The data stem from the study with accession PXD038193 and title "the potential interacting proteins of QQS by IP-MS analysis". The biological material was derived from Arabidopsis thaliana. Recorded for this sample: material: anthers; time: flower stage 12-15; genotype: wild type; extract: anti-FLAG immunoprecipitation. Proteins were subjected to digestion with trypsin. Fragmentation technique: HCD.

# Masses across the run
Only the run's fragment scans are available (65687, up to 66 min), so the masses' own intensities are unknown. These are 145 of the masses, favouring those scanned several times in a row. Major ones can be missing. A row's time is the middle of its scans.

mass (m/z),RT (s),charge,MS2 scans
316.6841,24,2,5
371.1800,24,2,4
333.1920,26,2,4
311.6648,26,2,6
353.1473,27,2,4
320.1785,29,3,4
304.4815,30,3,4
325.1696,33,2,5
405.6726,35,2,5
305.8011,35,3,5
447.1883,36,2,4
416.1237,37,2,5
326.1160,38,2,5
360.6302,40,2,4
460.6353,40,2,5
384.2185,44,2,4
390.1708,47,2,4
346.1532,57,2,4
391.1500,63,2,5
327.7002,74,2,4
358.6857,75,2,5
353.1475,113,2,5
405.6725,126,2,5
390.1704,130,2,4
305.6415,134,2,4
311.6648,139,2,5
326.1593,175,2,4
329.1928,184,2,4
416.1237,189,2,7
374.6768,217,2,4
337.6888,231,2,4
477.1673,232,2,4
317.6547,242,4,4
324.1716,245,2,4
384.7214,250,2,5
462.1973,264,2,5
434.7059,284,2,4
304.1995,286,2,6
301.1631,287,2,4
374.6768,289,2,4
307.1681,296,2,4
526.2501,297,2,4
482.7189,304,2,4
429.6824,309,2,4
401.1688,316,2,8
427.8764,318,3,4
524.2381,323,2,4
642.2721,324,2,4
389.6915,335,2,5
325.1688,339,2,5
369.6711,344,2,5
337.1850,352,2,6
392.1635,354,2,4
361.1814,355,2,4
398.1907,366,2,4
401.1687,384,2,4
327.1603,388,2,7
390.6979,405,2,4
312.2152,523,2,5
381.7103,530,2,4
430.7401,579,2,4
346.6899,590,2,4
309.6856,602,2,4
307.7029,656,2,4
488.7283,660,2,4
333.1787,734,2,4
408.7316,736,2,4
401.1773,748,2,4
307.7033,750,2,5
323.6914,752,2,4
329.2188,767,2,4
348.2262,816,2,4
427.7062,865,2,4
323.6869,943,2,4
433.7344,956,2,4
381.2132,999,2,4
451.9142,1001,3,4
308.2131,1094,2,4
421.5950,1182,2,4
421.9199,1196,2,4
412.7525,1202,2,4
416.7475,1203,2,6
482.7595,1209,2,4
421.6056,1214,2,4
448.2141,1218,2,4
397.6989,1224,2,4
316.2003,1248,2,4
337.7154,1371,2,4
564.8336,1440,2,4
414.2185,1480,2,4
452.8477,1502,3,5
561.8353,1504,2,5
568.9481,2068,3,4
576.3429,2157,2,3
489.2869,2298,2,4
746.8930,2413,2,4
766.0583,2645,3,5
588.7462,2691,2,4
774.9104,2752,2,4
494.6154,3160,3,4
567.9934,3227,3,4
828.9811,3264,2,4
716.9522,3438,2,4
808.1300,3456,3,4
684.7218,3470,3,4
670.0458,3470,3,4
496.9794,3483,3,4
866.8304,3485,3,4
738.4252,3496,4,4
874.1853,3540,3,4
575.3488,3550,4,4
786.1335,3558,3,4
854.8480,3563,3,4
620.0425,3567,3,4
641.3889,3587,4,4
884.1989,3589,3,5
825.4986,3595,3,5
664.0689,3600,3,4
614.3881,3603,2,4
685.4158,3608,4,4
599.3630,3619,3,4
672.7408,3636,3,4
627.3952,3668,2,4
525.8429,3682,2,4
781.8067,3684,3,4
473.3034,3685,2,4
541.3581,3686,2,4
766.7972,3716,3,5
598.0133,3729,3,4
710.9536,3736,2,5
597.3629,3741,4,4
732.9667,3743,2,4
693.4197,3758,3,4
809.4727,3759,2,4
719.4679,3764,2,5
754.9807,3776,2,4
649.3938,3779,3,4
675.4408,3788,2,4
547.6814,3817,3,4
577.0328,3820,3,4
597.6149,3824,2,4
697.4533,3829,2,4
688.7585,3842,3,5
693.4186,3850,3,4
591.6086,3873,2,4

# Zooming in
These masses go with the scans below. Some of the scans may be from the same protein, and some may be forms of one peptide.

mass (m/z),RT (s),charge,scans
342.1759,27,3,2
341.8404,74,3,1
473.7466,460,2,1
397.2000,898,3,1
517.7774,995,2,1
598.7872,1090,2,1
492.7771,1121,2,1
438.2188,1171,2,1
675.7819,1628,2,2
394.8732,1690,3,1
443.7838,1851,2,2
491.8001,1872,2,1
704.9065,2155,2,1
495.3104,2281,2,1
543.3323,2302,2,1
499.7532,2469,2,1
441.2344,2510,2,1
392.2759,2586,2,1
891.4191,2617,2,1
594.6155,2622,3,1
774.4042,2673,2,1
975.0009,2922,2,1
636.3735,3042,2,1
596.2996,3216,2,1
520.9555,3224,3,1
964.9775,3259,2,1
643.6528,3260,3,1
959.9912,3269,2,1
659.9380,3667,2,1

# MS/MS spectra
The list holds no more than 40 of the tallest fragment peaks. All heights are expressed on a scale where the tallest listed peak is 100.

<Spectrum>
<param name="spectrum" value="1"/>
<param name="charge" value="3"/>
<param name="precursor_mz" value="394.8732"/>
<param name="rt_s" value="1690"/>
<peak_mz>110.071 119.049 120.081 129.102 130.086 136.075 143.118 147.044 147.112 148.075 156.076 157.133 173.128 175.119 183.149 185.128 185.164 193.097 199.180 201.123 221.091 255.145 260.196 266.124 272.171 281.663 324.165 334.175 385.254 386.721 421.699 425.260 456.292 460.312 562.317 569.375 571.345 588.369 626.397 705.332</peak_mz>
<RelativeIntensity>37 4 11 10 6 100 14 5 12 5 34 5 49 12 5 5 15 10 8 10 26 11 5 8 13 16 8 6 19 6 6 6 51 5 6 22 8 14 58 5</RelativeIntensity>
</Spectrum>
Plausible peptides:
1. IVGAHFFSPAH (55%)
Fragment annotation: 156.076 y1, 324.165 y3, 705.332 y6, 421.699 y7++, 185.164 a2, 110.071 Imm-H, 120.081 Imm-F

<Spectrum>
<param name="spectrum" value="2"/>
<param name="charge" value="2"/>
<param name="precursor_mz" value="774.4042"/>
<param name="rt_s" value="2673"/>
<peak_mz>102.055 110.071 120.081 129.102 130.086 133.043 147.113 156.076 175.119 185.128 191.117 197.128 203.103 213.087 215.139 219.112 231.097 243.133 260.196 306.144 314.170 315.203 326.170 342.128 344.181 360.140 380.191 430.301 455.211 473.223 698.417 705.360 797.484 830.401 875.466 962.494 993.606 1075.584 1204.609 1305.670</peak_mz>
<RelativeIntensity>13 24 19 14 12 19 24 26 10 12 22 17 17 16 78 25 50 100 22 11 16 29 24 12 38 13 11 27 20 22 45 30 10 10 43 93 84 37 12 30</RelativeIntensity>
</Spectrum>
Plausible peptides:
1. IETELSGIC(cam)DGILK (99%)
Fragment annotation: 147.113 y1, 260.196 y2, 430.301 y4, 705.360 y6, 875.466 y8, 962.494 y9, 1075.584 y10, 1305.670 y12, 243.133 b2, 344.181 b3, 473.223 b4, 129.102 y1-H2O, 130.086 y1-NH3, 326.170 b3-H2O, 455.211 b4-H2O, 215.139 a2, 203.103 int(ET-CO), 213.087 int(ET-H2O), 231.097 int(ET), 342.128 int(ETE-H2O), 360.140 int(ETE), 102.055 Imm-E, 133.043 Imm-C(cam)

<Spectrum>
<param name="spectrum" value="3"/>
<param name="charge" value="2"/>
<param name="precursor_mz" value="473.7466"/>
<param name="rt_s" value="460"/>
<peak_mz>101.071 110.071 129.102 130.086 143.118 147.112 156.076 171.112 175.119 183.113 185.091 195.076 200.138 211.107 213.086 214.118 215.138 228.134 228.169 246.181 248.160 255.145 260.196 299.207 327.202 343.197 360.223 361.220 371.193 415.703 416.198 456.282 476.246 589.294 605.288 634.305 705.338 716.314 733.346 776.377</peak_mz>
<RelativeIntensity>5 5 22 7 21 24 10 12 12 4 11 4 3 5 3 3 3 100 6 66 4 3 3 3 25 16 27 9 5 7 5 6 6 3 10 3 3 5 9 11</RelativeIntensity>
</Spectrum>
Plausible peptides:
1. AVAADAAETK (99%)
Fragment annotation: 147.112 y1, 248.160 y2, 634.305 y6, 705.338 y7, 776.377 y8, 171.112 b2, 129.102 y1-H2O, 130.086 y1-NH3, 143.118 a2

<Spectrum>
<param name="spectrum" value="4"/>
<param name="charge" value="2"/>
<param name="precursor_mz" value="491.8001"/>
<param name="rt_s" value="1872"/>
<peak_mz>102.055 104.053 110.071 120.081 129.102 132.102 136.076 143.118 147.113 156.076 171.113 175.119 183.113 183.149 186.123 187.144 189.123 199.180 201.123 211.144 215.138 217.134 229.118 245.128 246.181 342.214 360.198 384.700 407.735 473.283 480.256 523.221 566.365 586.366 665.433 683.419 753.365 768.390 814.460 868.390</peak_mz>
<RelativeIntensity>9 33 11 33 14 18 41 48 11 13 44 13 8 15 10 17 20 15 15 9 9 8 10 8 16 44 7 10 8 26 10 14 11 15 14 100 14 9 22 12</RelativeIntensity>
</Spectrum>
Plausible peptides:
1. KPVVAAVEGL (85%)
Fragment annotation: 132.102 y1, 189.123 y2, 566.365 b6, 665.433 b7, 171.113 y2-H2O, 102.055 Imm-E

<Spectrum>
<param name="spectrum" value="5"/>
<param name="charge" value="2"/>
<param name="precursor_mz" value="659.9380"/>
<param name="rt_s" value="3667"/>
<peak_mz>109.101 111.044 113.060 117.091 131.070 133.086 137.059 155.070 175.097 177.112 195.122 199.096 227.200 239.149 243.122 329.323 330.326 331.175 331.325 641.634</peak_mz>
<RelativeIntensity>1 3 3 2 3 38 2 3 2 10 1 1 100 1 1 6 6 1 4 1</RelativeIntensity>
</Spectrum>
Plausible peptides: unknown

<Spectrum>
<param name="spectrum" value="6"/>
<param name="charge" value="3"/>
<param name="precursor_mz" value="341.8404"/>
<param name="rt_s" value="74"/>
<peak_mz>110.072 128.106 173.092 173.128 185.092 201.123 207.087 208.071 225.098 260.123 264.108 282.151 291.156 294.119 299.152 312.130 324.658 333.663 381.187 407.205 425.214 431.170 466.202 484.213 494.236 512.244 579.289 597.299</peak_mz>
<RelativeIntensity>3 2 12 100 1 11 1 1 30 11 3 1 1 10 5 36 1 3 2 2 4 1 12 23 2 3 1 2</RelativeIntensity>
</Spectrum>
Plausible peptides:
1. HSSLATYSR selected as M+2 (90%)
Fragment annotation: 225.098 b2, 312.130 b3, 425.214 b4, 597.299 b6, 299.152 b6++, 207.087 b2-H2O, 294.119 b3-H2O, 407.205 b4-H2O, 579.289 b6-H2O, 110.072 Imm-H

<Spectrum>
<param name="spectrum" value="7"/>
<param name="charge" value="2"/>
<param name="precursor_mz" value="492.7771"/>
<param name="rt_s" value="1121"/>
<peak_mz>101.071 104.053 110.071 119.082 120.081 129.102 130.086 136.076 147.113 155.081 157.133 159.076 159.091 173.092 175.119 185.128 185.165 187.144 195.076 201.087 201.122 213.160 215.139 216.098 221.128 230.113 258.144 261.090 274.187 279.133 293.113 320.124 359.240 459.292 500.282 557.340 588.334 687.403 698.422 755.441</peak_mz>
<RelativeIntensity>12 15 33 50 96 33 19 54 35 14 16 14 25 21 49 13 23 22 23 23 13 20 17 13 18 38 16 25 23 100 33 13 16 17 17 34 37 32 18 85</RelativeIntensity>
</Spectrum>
Plausible peptides:
1. TQGPEILAR (99%)
Fragment annotation: 175.119 y1, 359.240 y3, 698.422 y6, 755.441 y7, 230.113 b2, 101.071 Imm-Q

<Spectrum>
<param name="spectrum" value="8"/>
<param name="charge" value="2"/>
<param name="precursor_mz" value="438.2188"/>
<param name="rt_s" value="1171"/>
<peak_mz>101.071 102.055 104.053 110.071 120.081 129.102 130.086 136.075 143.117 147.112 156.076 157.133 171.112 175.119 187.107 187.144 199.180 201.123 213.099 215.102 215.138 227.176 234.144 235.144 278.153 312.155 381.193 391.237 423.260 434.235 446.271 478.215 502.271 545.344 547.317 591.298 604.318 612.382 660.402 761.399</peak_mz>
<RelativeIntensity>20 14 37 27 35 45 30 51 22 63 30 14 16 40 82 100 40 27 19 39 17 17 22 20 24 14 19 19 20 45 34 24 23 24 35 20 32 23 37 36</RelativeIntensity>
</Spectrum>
Plausible peptides:
1. TLETAFGH (25%)
Fragment annotation: 156.076 y1, 213.099 y2, 215.138 b2, 187.144 a2, 102.055 Imm-E, 110.071 Imm-H, 120.081 Imm-F

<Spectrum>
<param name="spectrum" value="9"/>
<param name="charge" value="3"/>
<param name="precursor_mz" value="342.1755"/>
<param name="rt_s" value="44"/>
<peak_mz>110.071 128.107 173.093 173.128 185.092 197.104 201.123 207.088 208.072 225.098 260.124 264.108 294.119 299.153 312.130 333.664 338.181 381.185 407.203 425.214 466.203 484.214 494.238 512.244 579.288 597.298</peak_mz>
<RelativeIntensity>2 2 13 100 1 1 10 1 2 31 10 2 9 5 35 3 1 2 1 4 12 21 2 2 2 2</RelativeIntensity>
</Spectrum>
Plausible peptides:
1. HSSLATYSR selected as M+3 (95%)
Fragment annotation: 225.098 b2, 312.130 b3, 425.214 b4, 597.298 b6, 299.153 b6++, 207.088 b2-H2O, 294.119 b3-H2O, 407.203 b4-H2O, 579.288 b6-H2O, 197.104 a2, 110.071 Imm-H

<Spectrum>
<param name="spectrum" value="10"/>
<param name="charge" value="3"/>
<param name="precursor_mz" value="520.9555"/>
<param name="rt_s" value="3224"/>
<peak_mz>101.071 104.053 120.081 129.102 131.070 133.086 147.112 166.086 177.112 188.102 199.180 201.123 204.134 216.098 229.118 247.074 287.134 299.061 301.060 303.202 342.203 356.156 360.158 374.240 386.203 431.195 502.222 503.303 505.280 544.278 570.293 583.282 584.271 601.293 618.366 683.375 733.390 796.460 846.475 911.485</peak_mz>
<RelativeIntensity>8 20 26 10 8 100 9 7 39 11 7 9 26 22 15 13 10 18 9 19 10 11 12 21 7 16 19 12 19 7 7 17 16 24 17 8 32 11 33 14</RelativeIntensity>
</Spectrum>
Plausible peptides:
1. NTSAQVILDLMAVGK selected as M+1 (99%)
Fragment annotation: 147.112 y1, 204.134 y2, 303.202 y3, 374.240 y4, 505.280 y5, 618.366 y6, 733.390 y7, 846.475 y8, 216.098 b2, 502.222 b5, 601.293 b6, 129.102 y1-H2O, 356.156 b4-H2O, 583.282 b6-H2O, 584.271 b6-NH3, 188.102 a2, 201.123 int(LD-CO), 229.118 int(LD), 287.134 int(SAQ), 342.203 int(ILD), 360.158 int(DLM), 386.203 int(SAQV), 431.195 int(DLMA), 101.071 Imm-Q, 104.053 Imm-M

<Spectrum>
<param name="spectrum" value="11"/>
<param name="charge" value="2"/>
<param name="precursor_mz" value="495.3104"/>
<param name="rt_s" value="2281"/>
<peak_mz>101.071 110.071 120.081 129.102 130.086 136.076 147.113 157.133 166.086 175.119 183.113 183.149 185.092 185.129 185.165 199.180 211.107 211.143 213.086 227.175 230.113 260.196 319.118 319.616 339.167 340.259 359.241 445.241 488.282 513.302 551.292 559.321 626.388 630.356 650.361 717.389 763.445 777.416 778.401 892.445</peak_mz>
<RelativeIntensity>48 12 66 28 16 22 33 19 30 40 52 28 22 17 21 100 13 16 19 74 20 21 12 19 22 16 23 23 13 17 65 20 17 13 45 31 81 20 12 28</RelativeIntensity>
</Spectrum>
Plausible peptides:
1. LILVGVGYR (75%)
Fragment annotation: 175.119 y1, 551.292 y5, 650.361 y6, 763.445 y7, 227.175 b2, 340.259 b3, 199.180 a2, 136.076 Imm-Y

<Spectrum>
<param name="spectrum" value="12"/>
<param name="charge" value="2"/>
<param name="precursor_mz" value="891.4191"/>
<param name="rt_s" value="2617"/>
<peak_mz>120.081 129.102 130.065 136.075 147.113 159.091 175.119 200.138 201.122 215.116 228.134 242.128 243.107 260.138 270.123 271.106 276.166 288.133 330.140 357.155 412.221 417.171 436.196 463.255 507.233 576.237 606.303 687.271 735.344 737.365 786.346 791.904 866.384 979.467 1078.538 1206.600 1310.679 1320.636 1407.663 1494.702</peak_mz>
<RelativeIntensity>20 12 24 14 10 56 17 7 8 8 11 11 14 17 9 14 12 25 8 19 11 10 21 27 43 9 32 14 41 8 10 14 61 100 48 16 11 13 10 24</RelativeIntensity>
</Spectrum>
Plausible peptides:
1. WTSSNQVLMEVAC(cam)TR (99%)
Fragment annotation: 175.119 y1, 276.166 y2, 436.196 y3, 507.233 y4, 606.303 y5, 735.344 y6, 866.384 y7, 979.467 y8, 1078.538 y9, 1206.600 y10, 1320.636 y11, 1407.663 y12, 1494.702 y13, 288.133 b2, 576.237 b5, 270.123 b2-H2O, 357.155 b3-H2O, 687.271 b6-NH3, 786.346 b7-NH3, 260.138 a2, 200.138 int(QV-CO), 228.134 int(QV), 243.107 int(NQ), 330.140 int(SNQ), 417.171 int(SSNQ), 159.091 Imm-W

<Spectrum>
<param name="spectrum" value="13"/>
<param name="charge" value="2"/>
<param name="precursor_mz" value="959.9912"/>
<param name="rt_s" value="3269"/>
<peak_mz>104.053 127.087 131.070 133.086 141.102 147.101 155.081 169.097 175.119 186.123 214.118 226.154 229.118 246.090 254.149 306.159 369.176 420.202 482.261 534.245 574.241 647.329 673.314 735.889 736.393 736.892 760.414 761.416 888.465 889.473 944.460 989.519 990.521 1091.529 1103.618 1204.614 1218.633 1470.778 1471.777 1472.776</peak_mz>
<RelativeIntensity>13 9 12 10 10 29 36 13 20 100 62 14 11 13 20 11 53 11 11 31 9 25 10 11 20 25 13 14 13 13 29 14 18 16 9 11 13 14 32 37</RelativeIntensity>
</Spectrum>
Plausible peptides:
1. EIVEMILFPVVNEAC(cam)R (90%)
Fragment annotation: 175.119 y1, 944.460 y8, 1091.529 y9, 1204.614 y10, 104.053 Imm-M

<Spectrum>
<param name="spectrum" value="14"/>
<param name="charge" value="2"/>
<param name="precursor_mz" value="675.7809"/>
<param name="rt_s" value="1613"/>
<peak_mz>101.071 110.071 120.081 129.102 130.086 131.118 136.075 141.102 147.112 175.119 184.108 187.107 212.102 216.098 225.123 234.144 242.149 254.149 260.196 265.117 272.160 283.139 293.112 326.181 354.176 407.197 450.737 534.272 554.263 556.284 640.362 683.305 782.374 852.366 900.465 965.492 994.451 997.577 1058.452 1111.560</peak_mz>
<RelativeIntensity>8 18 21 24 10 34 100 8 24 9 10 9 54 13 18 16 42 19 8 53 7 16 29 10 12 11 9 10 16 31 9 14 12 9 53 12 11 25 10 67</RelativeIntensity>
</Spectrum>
Plausible peptides:
1. YEEM(ox)VEFMEK (99%)
Fragment annotation: 147.112 y1, 407.197 y3, 554.263 y4, 683.305 y5, 782.374 y6, 1058.452 y8, 293.112 b2, 129.102 y1-H2O, 130.086 y1-NH3, 994.451 y8-CH4SO, 265.117 a2, 120.081 Imm-F, 136.075 Imm-Y

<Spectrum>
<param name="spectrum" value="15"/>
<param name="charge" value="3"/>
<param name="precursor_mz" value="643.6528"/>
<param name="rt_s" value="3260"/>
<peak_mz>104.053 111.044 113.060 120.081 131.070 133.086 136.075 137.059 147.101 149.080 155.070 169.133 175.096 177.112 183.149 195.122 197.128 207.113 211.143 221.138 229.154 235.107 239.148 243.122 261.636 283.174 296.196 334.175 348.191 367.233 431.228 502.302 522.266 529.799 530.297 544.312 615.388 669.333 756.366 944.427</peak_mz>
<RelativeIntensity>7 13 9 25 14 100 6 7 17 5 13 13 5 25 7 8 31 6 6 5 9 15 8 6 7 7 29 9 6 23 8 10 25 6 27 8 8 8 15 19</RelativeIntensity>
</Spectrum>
Plausible peptides:
1. ASDLDIASVLGMSFPSYR (60%)
Fragment annotation: 522.266 y4, 261.636 y4++, 669.333 y5, 756.366 y6, 944.427 y8, 104.053 Imm-M, 120.081 Imm-F, 136.075 Imm-Y

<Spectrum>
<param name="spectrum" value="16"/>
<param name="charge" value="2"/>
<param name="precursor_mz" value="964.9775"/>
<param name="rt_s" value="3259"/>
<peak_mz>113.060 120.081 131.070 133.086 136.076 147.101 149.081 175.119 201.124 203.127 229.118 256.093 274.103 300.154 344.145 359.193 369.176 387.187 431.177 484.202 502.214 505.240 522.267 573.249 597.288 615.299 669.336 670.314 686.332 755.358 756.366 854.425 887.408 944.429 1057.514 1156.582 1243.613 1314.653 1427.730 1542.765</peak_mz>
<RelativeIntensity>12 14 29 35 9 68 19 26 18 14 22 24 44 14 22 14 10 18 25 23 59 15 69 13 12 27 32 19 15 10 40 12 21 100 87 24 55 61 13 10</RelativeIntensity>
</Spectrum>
Plausible peptides:
1. ASDLDIASVLGMSFPSYR (99%)
Fragment annotation: 175.119 y1, 522.267 y4, 669.336 y5, 756.366 y6, 887.408 y7, 944.429 y8, 1057.514 y9, 1156.582 y10, 1243.613 y11, 1314.653 y12, 1427.730 y13, 1542.765 y14, 274.103 b3, 387.187 b4, 502.214 b5, 615.299 b6, 686.332 b7, 505.240 y4-NH3, 256.093 b3-H2O, 369.176 b4-H2O, 484.202 b5-H2O, 597.288 b6-H2O, 755.358 b8-H2O, 854.425 b9-H2O, 359.193 a4, 201.124 int(DL-CO), 229.118 int(DL), 300.154 int(DIA), 344.145 int(DLD), 431.177 int(SDLD), 120.081 Imm-F, 136.076 Imm-Y

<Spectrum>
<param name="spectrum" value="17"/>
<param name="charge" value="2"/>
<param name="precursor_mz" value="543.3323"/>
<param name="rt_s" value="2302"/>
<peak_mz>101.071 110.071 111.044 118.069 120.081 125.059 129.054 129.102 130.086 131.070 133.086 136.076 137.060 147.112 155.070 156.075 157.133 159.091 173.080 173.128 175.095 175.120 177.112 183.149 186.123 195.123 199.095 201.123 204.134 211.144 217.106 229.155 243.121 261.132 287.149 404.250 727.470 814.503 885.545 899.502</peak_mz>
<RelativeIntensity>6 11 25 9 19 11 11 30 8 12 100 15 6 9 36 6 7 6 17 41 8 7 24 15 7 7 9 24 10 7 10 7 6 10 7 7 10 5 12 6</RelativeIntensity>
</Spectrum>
Plausible peptides:
1. SLASPIISGLK (98%)
Fragment annotation: 147.112 y1, 404.250 y4, 727.470 y7, 814.503 y8, 885.545 y9, 201.123 b2, 129.102 y1-H2O, 130.086 y1-NH3, 173.128 a2

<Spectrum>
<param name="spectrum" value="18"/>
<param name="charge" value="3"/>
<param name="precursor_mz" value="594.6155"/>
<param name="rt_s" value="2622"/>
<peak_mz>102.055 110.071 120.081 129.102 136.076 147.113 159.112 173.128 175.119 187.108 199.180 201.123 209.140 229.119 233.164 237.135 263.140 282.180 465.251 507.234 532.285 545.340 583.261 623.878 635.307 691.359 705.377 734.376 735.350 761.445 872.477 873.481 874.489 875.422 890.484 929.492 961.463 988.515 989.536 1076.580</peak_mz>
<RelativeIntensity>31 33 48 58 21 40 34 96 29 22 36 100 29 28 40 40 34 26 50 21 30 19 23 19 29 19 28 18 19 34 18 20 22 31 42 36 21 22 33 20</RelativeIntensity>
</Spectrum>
The same neutral mass as scan 12, in a different charge state and at about the same time. Shared peaks include scan 12's y1, y4 and y6.
Plausible peptides:
1. WTSSNQVLMEVAC(cam)TR (60%)
Fragment annotation: 175.119 y1, 507.234 y4, 735.350 y6, 961.463 y8-H2O, 102.055 Imm-E

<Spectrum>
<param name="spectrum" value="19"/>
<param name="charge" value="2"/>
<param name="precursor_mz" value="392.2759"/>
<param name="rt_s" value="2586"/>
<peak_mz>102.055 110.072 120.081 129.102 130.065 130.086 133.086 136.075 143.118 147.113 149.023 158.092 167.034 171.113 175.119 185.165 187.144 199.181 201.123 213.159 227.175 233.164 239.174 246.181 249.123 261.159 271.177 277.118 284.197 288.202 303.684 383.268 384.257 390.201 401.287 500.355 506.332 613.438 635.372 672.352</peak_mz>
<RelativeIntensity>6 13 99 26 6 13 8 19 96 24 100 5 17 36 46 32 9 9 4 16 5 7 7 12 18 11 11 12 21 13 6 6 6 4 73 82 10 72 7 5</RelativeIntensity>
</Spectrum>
Plausible peptides:
1. GLLVILR (95%)
Fragment annotation: 175.119 y1, 288.202 y2, 401.287 y3, 500.355 y4, 613.438 y5, 171.113 b2, 284.197 b3, 383.268 b4, 158.092 y1-NH3, 271.177 y2-NH3, 384.257 y3-NH3, 143.118 a2, 185.165 int(LV-CO), 199.181 int(LL-CO), 213.159 int(LV), 227.175 int(LL)

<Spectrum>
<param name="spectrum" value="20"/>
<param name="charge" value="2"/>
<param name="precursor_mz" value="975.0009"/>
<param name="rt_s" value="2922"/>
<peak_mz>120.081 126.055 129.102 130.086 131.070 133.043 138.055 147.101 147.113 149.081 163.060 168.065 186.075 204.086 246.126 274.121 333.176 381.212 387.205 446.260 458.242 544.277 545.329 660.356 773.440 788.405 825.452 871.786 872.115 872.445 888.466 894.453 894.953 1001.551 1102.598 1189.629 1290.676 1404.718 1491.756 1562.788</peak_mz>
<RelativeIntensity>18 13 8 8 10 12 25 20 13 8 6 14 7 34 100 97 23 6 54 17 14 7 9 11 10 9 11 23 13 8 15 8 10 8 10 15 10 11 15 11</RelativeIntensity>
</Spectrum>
Plausible peptides:
1. C(cam)ILASNTSTIDLDVIGEK (99%)
Fragment annotation: 147.113 y1, 333.176 y3, 446.260 y4, 545.329 y5, 660.356 y6, 773.440 y7, 888.466 y8, 1001.551 y9, 1102.598 y10, 1189.629 y11, 1290.676 y12, 1404.718 y13, 1491.756 y14, 1562.788 y15, 274.121 b2, 387.205 b3, 458.242 b4, 129.102 y1-H2O, 130.086 y1-NH3, 133.043 a1, 246.126 a2

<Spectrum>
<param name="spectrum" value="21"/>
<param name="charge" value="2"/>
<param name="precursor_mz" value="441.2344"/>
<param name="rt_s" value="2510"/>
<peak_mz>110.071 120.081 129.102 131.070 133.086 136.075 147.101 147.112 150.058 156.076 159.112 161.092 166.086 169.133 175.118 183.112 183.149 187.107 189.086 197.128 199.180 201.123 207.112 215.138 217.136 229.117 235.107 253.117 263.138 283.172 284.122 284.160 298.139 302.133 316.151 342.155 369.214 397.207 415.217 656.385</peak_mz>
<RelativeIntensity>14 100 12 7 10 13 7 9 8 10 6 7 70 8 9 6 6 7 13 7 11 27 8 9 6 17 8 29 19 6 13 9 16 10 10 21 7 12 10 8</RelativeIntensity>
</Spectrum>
Plausible peptides:
1. IDSVITSF (98%)
Fragment annotation: 166.086 y1, 253.117 y2, 229.117 b2, 316.151 b3, 415.217 b4, 235.107 y2-H2O, 298.139 b3-H2O, 397.207 b4-H2O, 201.123 a2, 159.112 int(SV-CO), 161.092 int(TS-CO), 187.107 int(SV), 189.086 int(TS), 197.128 int(IT-H2O), 215.138 int(IT), 284.122 int(DSV-H2O), 302.133 int(DSV), 120.081 Imm-F

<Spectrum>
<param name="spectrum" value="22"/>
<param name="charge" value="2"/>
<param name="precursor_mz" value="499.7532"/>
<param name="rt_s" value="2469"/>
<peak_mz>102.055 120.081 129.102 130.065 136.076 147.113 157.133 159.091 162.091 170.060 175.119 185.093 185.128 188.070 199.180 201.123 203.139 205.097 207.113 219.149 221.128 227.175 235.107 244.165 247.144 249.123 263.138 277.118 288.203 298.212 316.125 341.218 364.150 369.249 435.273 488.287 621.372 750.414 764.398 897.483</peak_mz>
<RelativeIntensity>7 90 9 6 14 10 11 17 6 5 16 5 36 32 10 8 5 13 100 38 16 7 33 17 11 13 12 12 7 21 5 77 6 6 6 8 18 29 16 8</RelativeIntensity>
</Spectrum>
Plausible peptides:
1. FSEAEIFR (35%)
Fragment annotation: 175.119 y1, 435.273 y3, 764.398 y6, 235.107 b2, 364.150 b3, 207.113 a2, 102.055 Imm-E, 120.081 Imm-F

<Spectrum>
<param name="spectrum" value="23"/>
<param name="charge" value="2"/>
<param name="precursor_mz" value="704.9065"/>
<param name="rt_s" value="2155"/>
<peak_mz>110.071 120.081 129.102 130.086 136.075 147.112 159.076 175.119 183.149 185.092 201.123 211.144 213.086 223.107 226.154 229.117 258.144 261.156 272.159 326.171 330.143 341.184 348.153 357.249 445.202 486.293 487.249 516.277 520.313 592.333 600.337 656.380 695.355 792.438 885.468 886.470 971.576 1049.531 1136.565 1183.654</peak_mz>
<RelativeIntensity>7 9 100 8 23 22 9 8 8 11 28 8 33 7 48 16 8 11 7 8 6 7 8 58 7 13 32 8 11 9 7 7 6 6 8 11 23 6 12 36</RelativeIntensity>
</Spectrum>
Plausible peptides:
1. PKPDPSVLSIVEK (90%)
Fragment annotation: 147.112 y1, 971.576 y9, 486.293 y9++, 1183.654 y11, 592.333 y11++, 656.380 y12++, 226.154 b2, 129.102 y1-H2O, 130.086 y1-NH3, 258.144 y2-H2O, 341.184 int(KPD)

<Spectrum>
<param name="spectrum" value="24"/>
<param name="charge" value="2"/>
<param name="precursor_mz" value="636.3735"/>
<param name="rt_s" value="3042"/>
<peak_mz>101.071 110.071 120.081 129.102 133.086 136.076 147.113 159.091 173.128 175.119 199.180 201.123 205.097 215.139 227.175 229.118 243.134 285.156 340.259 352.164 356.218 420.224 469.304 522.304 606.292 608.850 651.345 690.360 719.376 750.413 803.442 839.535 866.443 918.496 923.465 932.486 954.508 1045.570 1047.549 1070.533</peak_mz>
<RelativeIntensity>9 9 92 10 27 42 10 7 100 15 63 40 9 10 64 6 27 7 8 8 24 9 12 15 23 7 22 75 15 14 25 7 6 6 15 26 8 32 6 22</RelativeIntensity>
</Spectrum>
Plausible peptides:
1. ILLELPTSMVR (99%)
Fragment annotation: 175.119 y1, 690.360 y6, 803.442 y7, 932.486 y8, 1045.570 y9, 227.175 b2, 340.259 b3, 469.304 b4, 199.180 a2, 356.218 int(LLE)

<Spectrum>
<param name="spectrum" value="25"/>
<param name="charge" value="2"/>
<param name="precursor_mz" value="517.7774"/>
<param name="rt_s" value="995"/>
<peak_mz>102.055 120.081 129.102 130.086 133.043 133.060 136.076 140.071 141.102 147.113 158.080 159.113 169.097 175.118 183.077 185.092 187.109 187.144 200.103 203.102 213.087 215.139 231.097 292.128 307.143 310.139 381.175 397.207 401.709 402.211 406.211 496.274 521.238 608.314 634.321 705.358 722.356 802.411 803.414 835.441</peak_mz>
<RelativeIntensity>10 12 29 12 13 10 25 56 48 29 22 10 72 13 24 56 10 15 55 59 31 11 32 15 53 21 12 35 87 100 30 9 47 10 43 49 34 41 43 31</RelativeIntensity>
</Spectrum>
Plausible peptides:
1. AQINATFNR (90%)
Fragment annotation: 175.118 y1, 608.314 y5, 722.356 y6, 835.441 y7, 200.103 b2, 183.077 b2-NH3, 120.081 Imm-F

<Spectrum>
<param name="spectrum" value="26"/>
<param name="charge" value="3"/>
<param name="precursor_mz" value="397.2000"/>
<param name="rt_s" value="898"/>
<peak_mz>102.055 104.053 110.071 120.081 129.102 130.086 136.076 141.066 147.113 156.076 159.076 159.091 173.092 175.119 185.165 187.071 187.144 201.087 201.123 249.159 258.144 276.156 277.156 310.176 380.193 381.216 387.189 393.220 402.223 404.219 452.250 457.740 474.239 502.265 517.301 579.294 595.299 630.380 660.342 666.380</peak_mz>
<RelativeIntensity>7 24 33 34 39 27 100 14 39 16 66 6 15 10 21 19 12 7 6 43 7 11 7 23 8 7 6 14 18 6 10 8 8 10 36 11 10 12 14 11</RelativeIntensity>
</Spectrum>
Plausible peptides:
1. DAAEHTLAAYK (99%)
Fragment annotation: 147.113 y1, 310.176 y2, 381.216 y3, 452.250 y4, 666.380 y6, 402.223 y7++, 502.265 y9++, 187.071 b2, 129.102 y1-H2O, 130.086 y1-NH3, 393.220 y7-H2O++, 457.740 y8-H2O++, 159.076 a2, 595.299 p++, 173.092 int(AE-CO), 201.087 int(AE), 102.055 Imm-E, 110.071 Imm-H, 136.076 Imm-Y

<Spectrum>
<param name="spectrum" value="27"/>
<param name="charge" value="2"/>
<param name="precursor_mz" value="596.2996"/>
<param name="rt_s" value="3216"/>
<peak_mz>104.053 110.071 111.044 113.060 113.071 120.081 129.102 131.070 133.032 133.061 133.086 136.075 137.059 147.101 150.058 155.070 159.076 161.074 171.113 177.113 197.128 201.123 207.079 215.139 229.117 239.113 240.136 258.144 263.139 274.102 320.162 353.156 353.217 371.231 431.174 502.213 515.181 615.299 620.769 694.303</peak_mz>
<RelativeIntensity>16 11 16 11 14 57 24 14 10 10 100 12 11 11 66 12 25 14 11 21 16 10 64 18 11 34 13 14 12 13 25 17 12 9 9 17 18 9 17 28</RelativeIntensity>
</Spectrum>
Against scan 16, the neutral mass is about 737.36 Da lighter. Shared peaks include that scan's b3, b5 and b6. Shifted by that mass: scan 16's y7 to 150.058 (y1 here), y8 to 207.079 (y2 here), y9 to 320.162 (y3 here).
Plausible peptides:
1. ASDLDIASVLGM (99%)
Fragment annotation: 150.058 y1, 207.079 y2, 320.162 y3, 159.076 b2, 274.102 b3, 502.213 b5, 615.299 b6, 258.144 int(ASV), 371.231 int(IASV), 431.174 int(SDLD), 104.053 Imm-M

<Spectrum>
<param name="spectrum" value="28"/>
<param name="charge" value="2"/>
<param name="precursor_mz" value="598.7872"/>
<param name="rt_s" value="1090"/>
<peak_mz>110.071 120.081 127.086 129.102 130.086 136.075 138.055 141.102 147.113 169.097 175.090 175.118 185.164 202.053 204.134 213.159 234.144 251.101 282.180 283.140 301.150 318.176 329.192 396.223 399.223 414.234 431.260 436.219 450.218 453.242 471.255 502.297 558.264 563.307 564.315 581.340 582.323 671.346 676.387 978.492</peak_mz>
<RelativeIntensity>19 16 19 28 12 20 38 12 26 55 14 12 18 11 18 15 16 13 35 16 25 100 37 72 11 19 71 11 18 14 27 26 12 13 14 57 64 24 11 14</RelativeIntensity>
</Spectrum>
Plausible peptides:
1. AM(ox)NGMLLSESK (90%)
Fragment annotation: 147.113 y1, 234.144 y2, 450.218 y4, 563.307 y5, 676.387 y6, 978.492 y9, 129.102 y1-H2O, 130.086 y1-NH3

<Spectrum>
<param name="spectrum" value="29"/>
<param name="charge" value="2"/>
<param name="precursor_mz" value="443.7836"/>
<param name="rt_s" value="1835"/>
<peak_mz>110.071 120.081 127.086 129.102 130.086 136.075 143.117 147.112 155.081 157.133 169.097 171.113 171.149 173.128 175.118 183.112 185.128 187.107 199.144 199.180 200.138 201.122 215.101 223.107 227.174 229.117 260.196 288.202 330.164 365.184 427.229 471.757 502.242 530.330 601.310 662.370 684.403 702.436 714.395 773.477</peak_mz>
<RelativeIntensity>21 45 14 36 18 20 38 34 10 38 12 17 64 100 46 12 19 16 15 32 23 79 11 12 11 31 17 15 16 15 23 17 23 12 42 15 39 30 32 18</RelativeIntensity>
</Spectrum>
Plausible peptides:
1. LASELLLK (95%)
Fragment annotation: 147.112 y1, 260.196 y2, 702.436 y6, 773.477 y7, 185.128 b2, 129.102 y1-H2O, 130.086 y1-NH3, 157.133 a2

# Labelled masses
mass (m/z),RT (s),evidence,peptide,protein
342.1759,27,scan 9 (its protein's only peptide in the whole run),HSSLATYSR selected as M+3,CTP synthase (A0A7G2EX18) (rests on one peptide)
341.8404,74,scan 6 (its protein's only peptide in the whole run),HSSLATYSR selected as M+2,CTP synthase (A0A7G2EX18) (rests on one peptide)
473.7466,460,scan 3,AVAADAAETK,CFBP1
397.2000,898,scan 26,DAAEHTLAAYK,GRF2
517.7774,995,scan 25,AQINATFNR,ANN1
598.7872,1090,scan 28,AM(ox)NGMLLSESK,AIM1
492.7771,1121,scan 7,TQGPEILAR,BCHC2
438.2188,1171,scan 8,TLETAFGH (only a guess),"BCHC2, if the peptide is right"
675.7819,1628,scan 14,YEEM(ox)VEFMEK,GRF2 (or a close relative)
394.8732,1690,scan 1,IVGAHFFSPAH (uncertain),"AIM1 (or a close relative), if the peptide is right"
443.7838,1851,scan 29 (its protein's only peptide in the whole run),LASELLLK,LCB1 (rests on one peptide)
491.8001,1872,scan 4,KPVVAAVEGL,AIM1
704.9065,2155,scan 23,PKPDPSVLSIVEK,AIM1
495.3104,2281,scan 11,LILVGVGYR (uncertain),"RPL6, if the peptide is right"
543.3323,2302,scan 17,SLASPIISGLK,AIM1
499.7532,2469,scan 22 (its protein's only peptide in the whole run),FSEAEIFR (only a guess),"non-specific serine/threonine protein kinase (A0A5S9XRJ4), if the peptide is right (rests on one peptide)"
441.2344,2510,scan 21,IDSVITSF,AIM1
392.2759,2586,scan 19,GLLVILR,BCHC2 (or a close relative)
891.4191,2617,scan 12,WTSSNQVLMEVAC(cam)TR,ANN1
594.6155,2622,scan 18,WTSSNQVLMEVAC(cam)TR (uncertain),"ANN1, if the peptide is right"
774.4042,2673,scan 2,IETELSGIC(cam)DGILK,GRF2
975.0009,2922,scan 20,C(cam)ILASNTSTIDLDVIGEK,AIM1
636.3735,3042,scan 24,ILLELPTSMVR,BCHC2
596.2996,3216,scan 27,ASDLDIASVLGM,AIM1
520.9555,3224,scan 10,NTSAQVILDLMAVGK selected as M+1,AIM1
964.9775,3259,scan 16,ASDLDIASVLGMSFPSYR,AIM1
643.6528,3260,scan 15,ASDLDIASVLGMSFPSYR (uncertain),"AIM1, if the peptide is right"
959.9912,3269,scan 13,EIVEMILFPVVNEAC(cam)R,AIM1
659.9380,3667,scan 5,unknown,-

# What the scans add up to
- Scans 2, 14 and 26: 3 peptides of 14-3-3-like protein GF14 omega (GRF2, Q01525). These scans cover residues 21-30, 92-105 and 146-156 of its 259 residues. 1 of the peptides could also come from a close relative.
- Scans 4, 10, 13, 16, 17, 20, 21, 23, 27 and 28: 10 peptides of Peroxisomal fatty acid beta-oxidation multifunctional protein AIM1 (AIM1, Q9ZPI6). These scans cover residues 28-38, 100-109, 418-435, 464-478, 519-526, 591-603, 623-638, 648-665 and 705-715 of its 721 residues. Scans 1 and 15 may belong here too.
- Scans 7, 19 and 24: 3 peptides of BEACH domain-containing protein C2 (BCHC2, F4IG73). These scans cover residues 265-271, 740-748 and 2156-2166 of its 3001 residues. 1 of the peptides could also come from a close relative. Scan 8 may belong here too.
- Scans 12 and 25: 2 peptides of Annexin D1 (ANN1, Q9SYT0). These scans cover residues 99-113 and 199-207 of its 317 residues. Scan 18 may belong here too.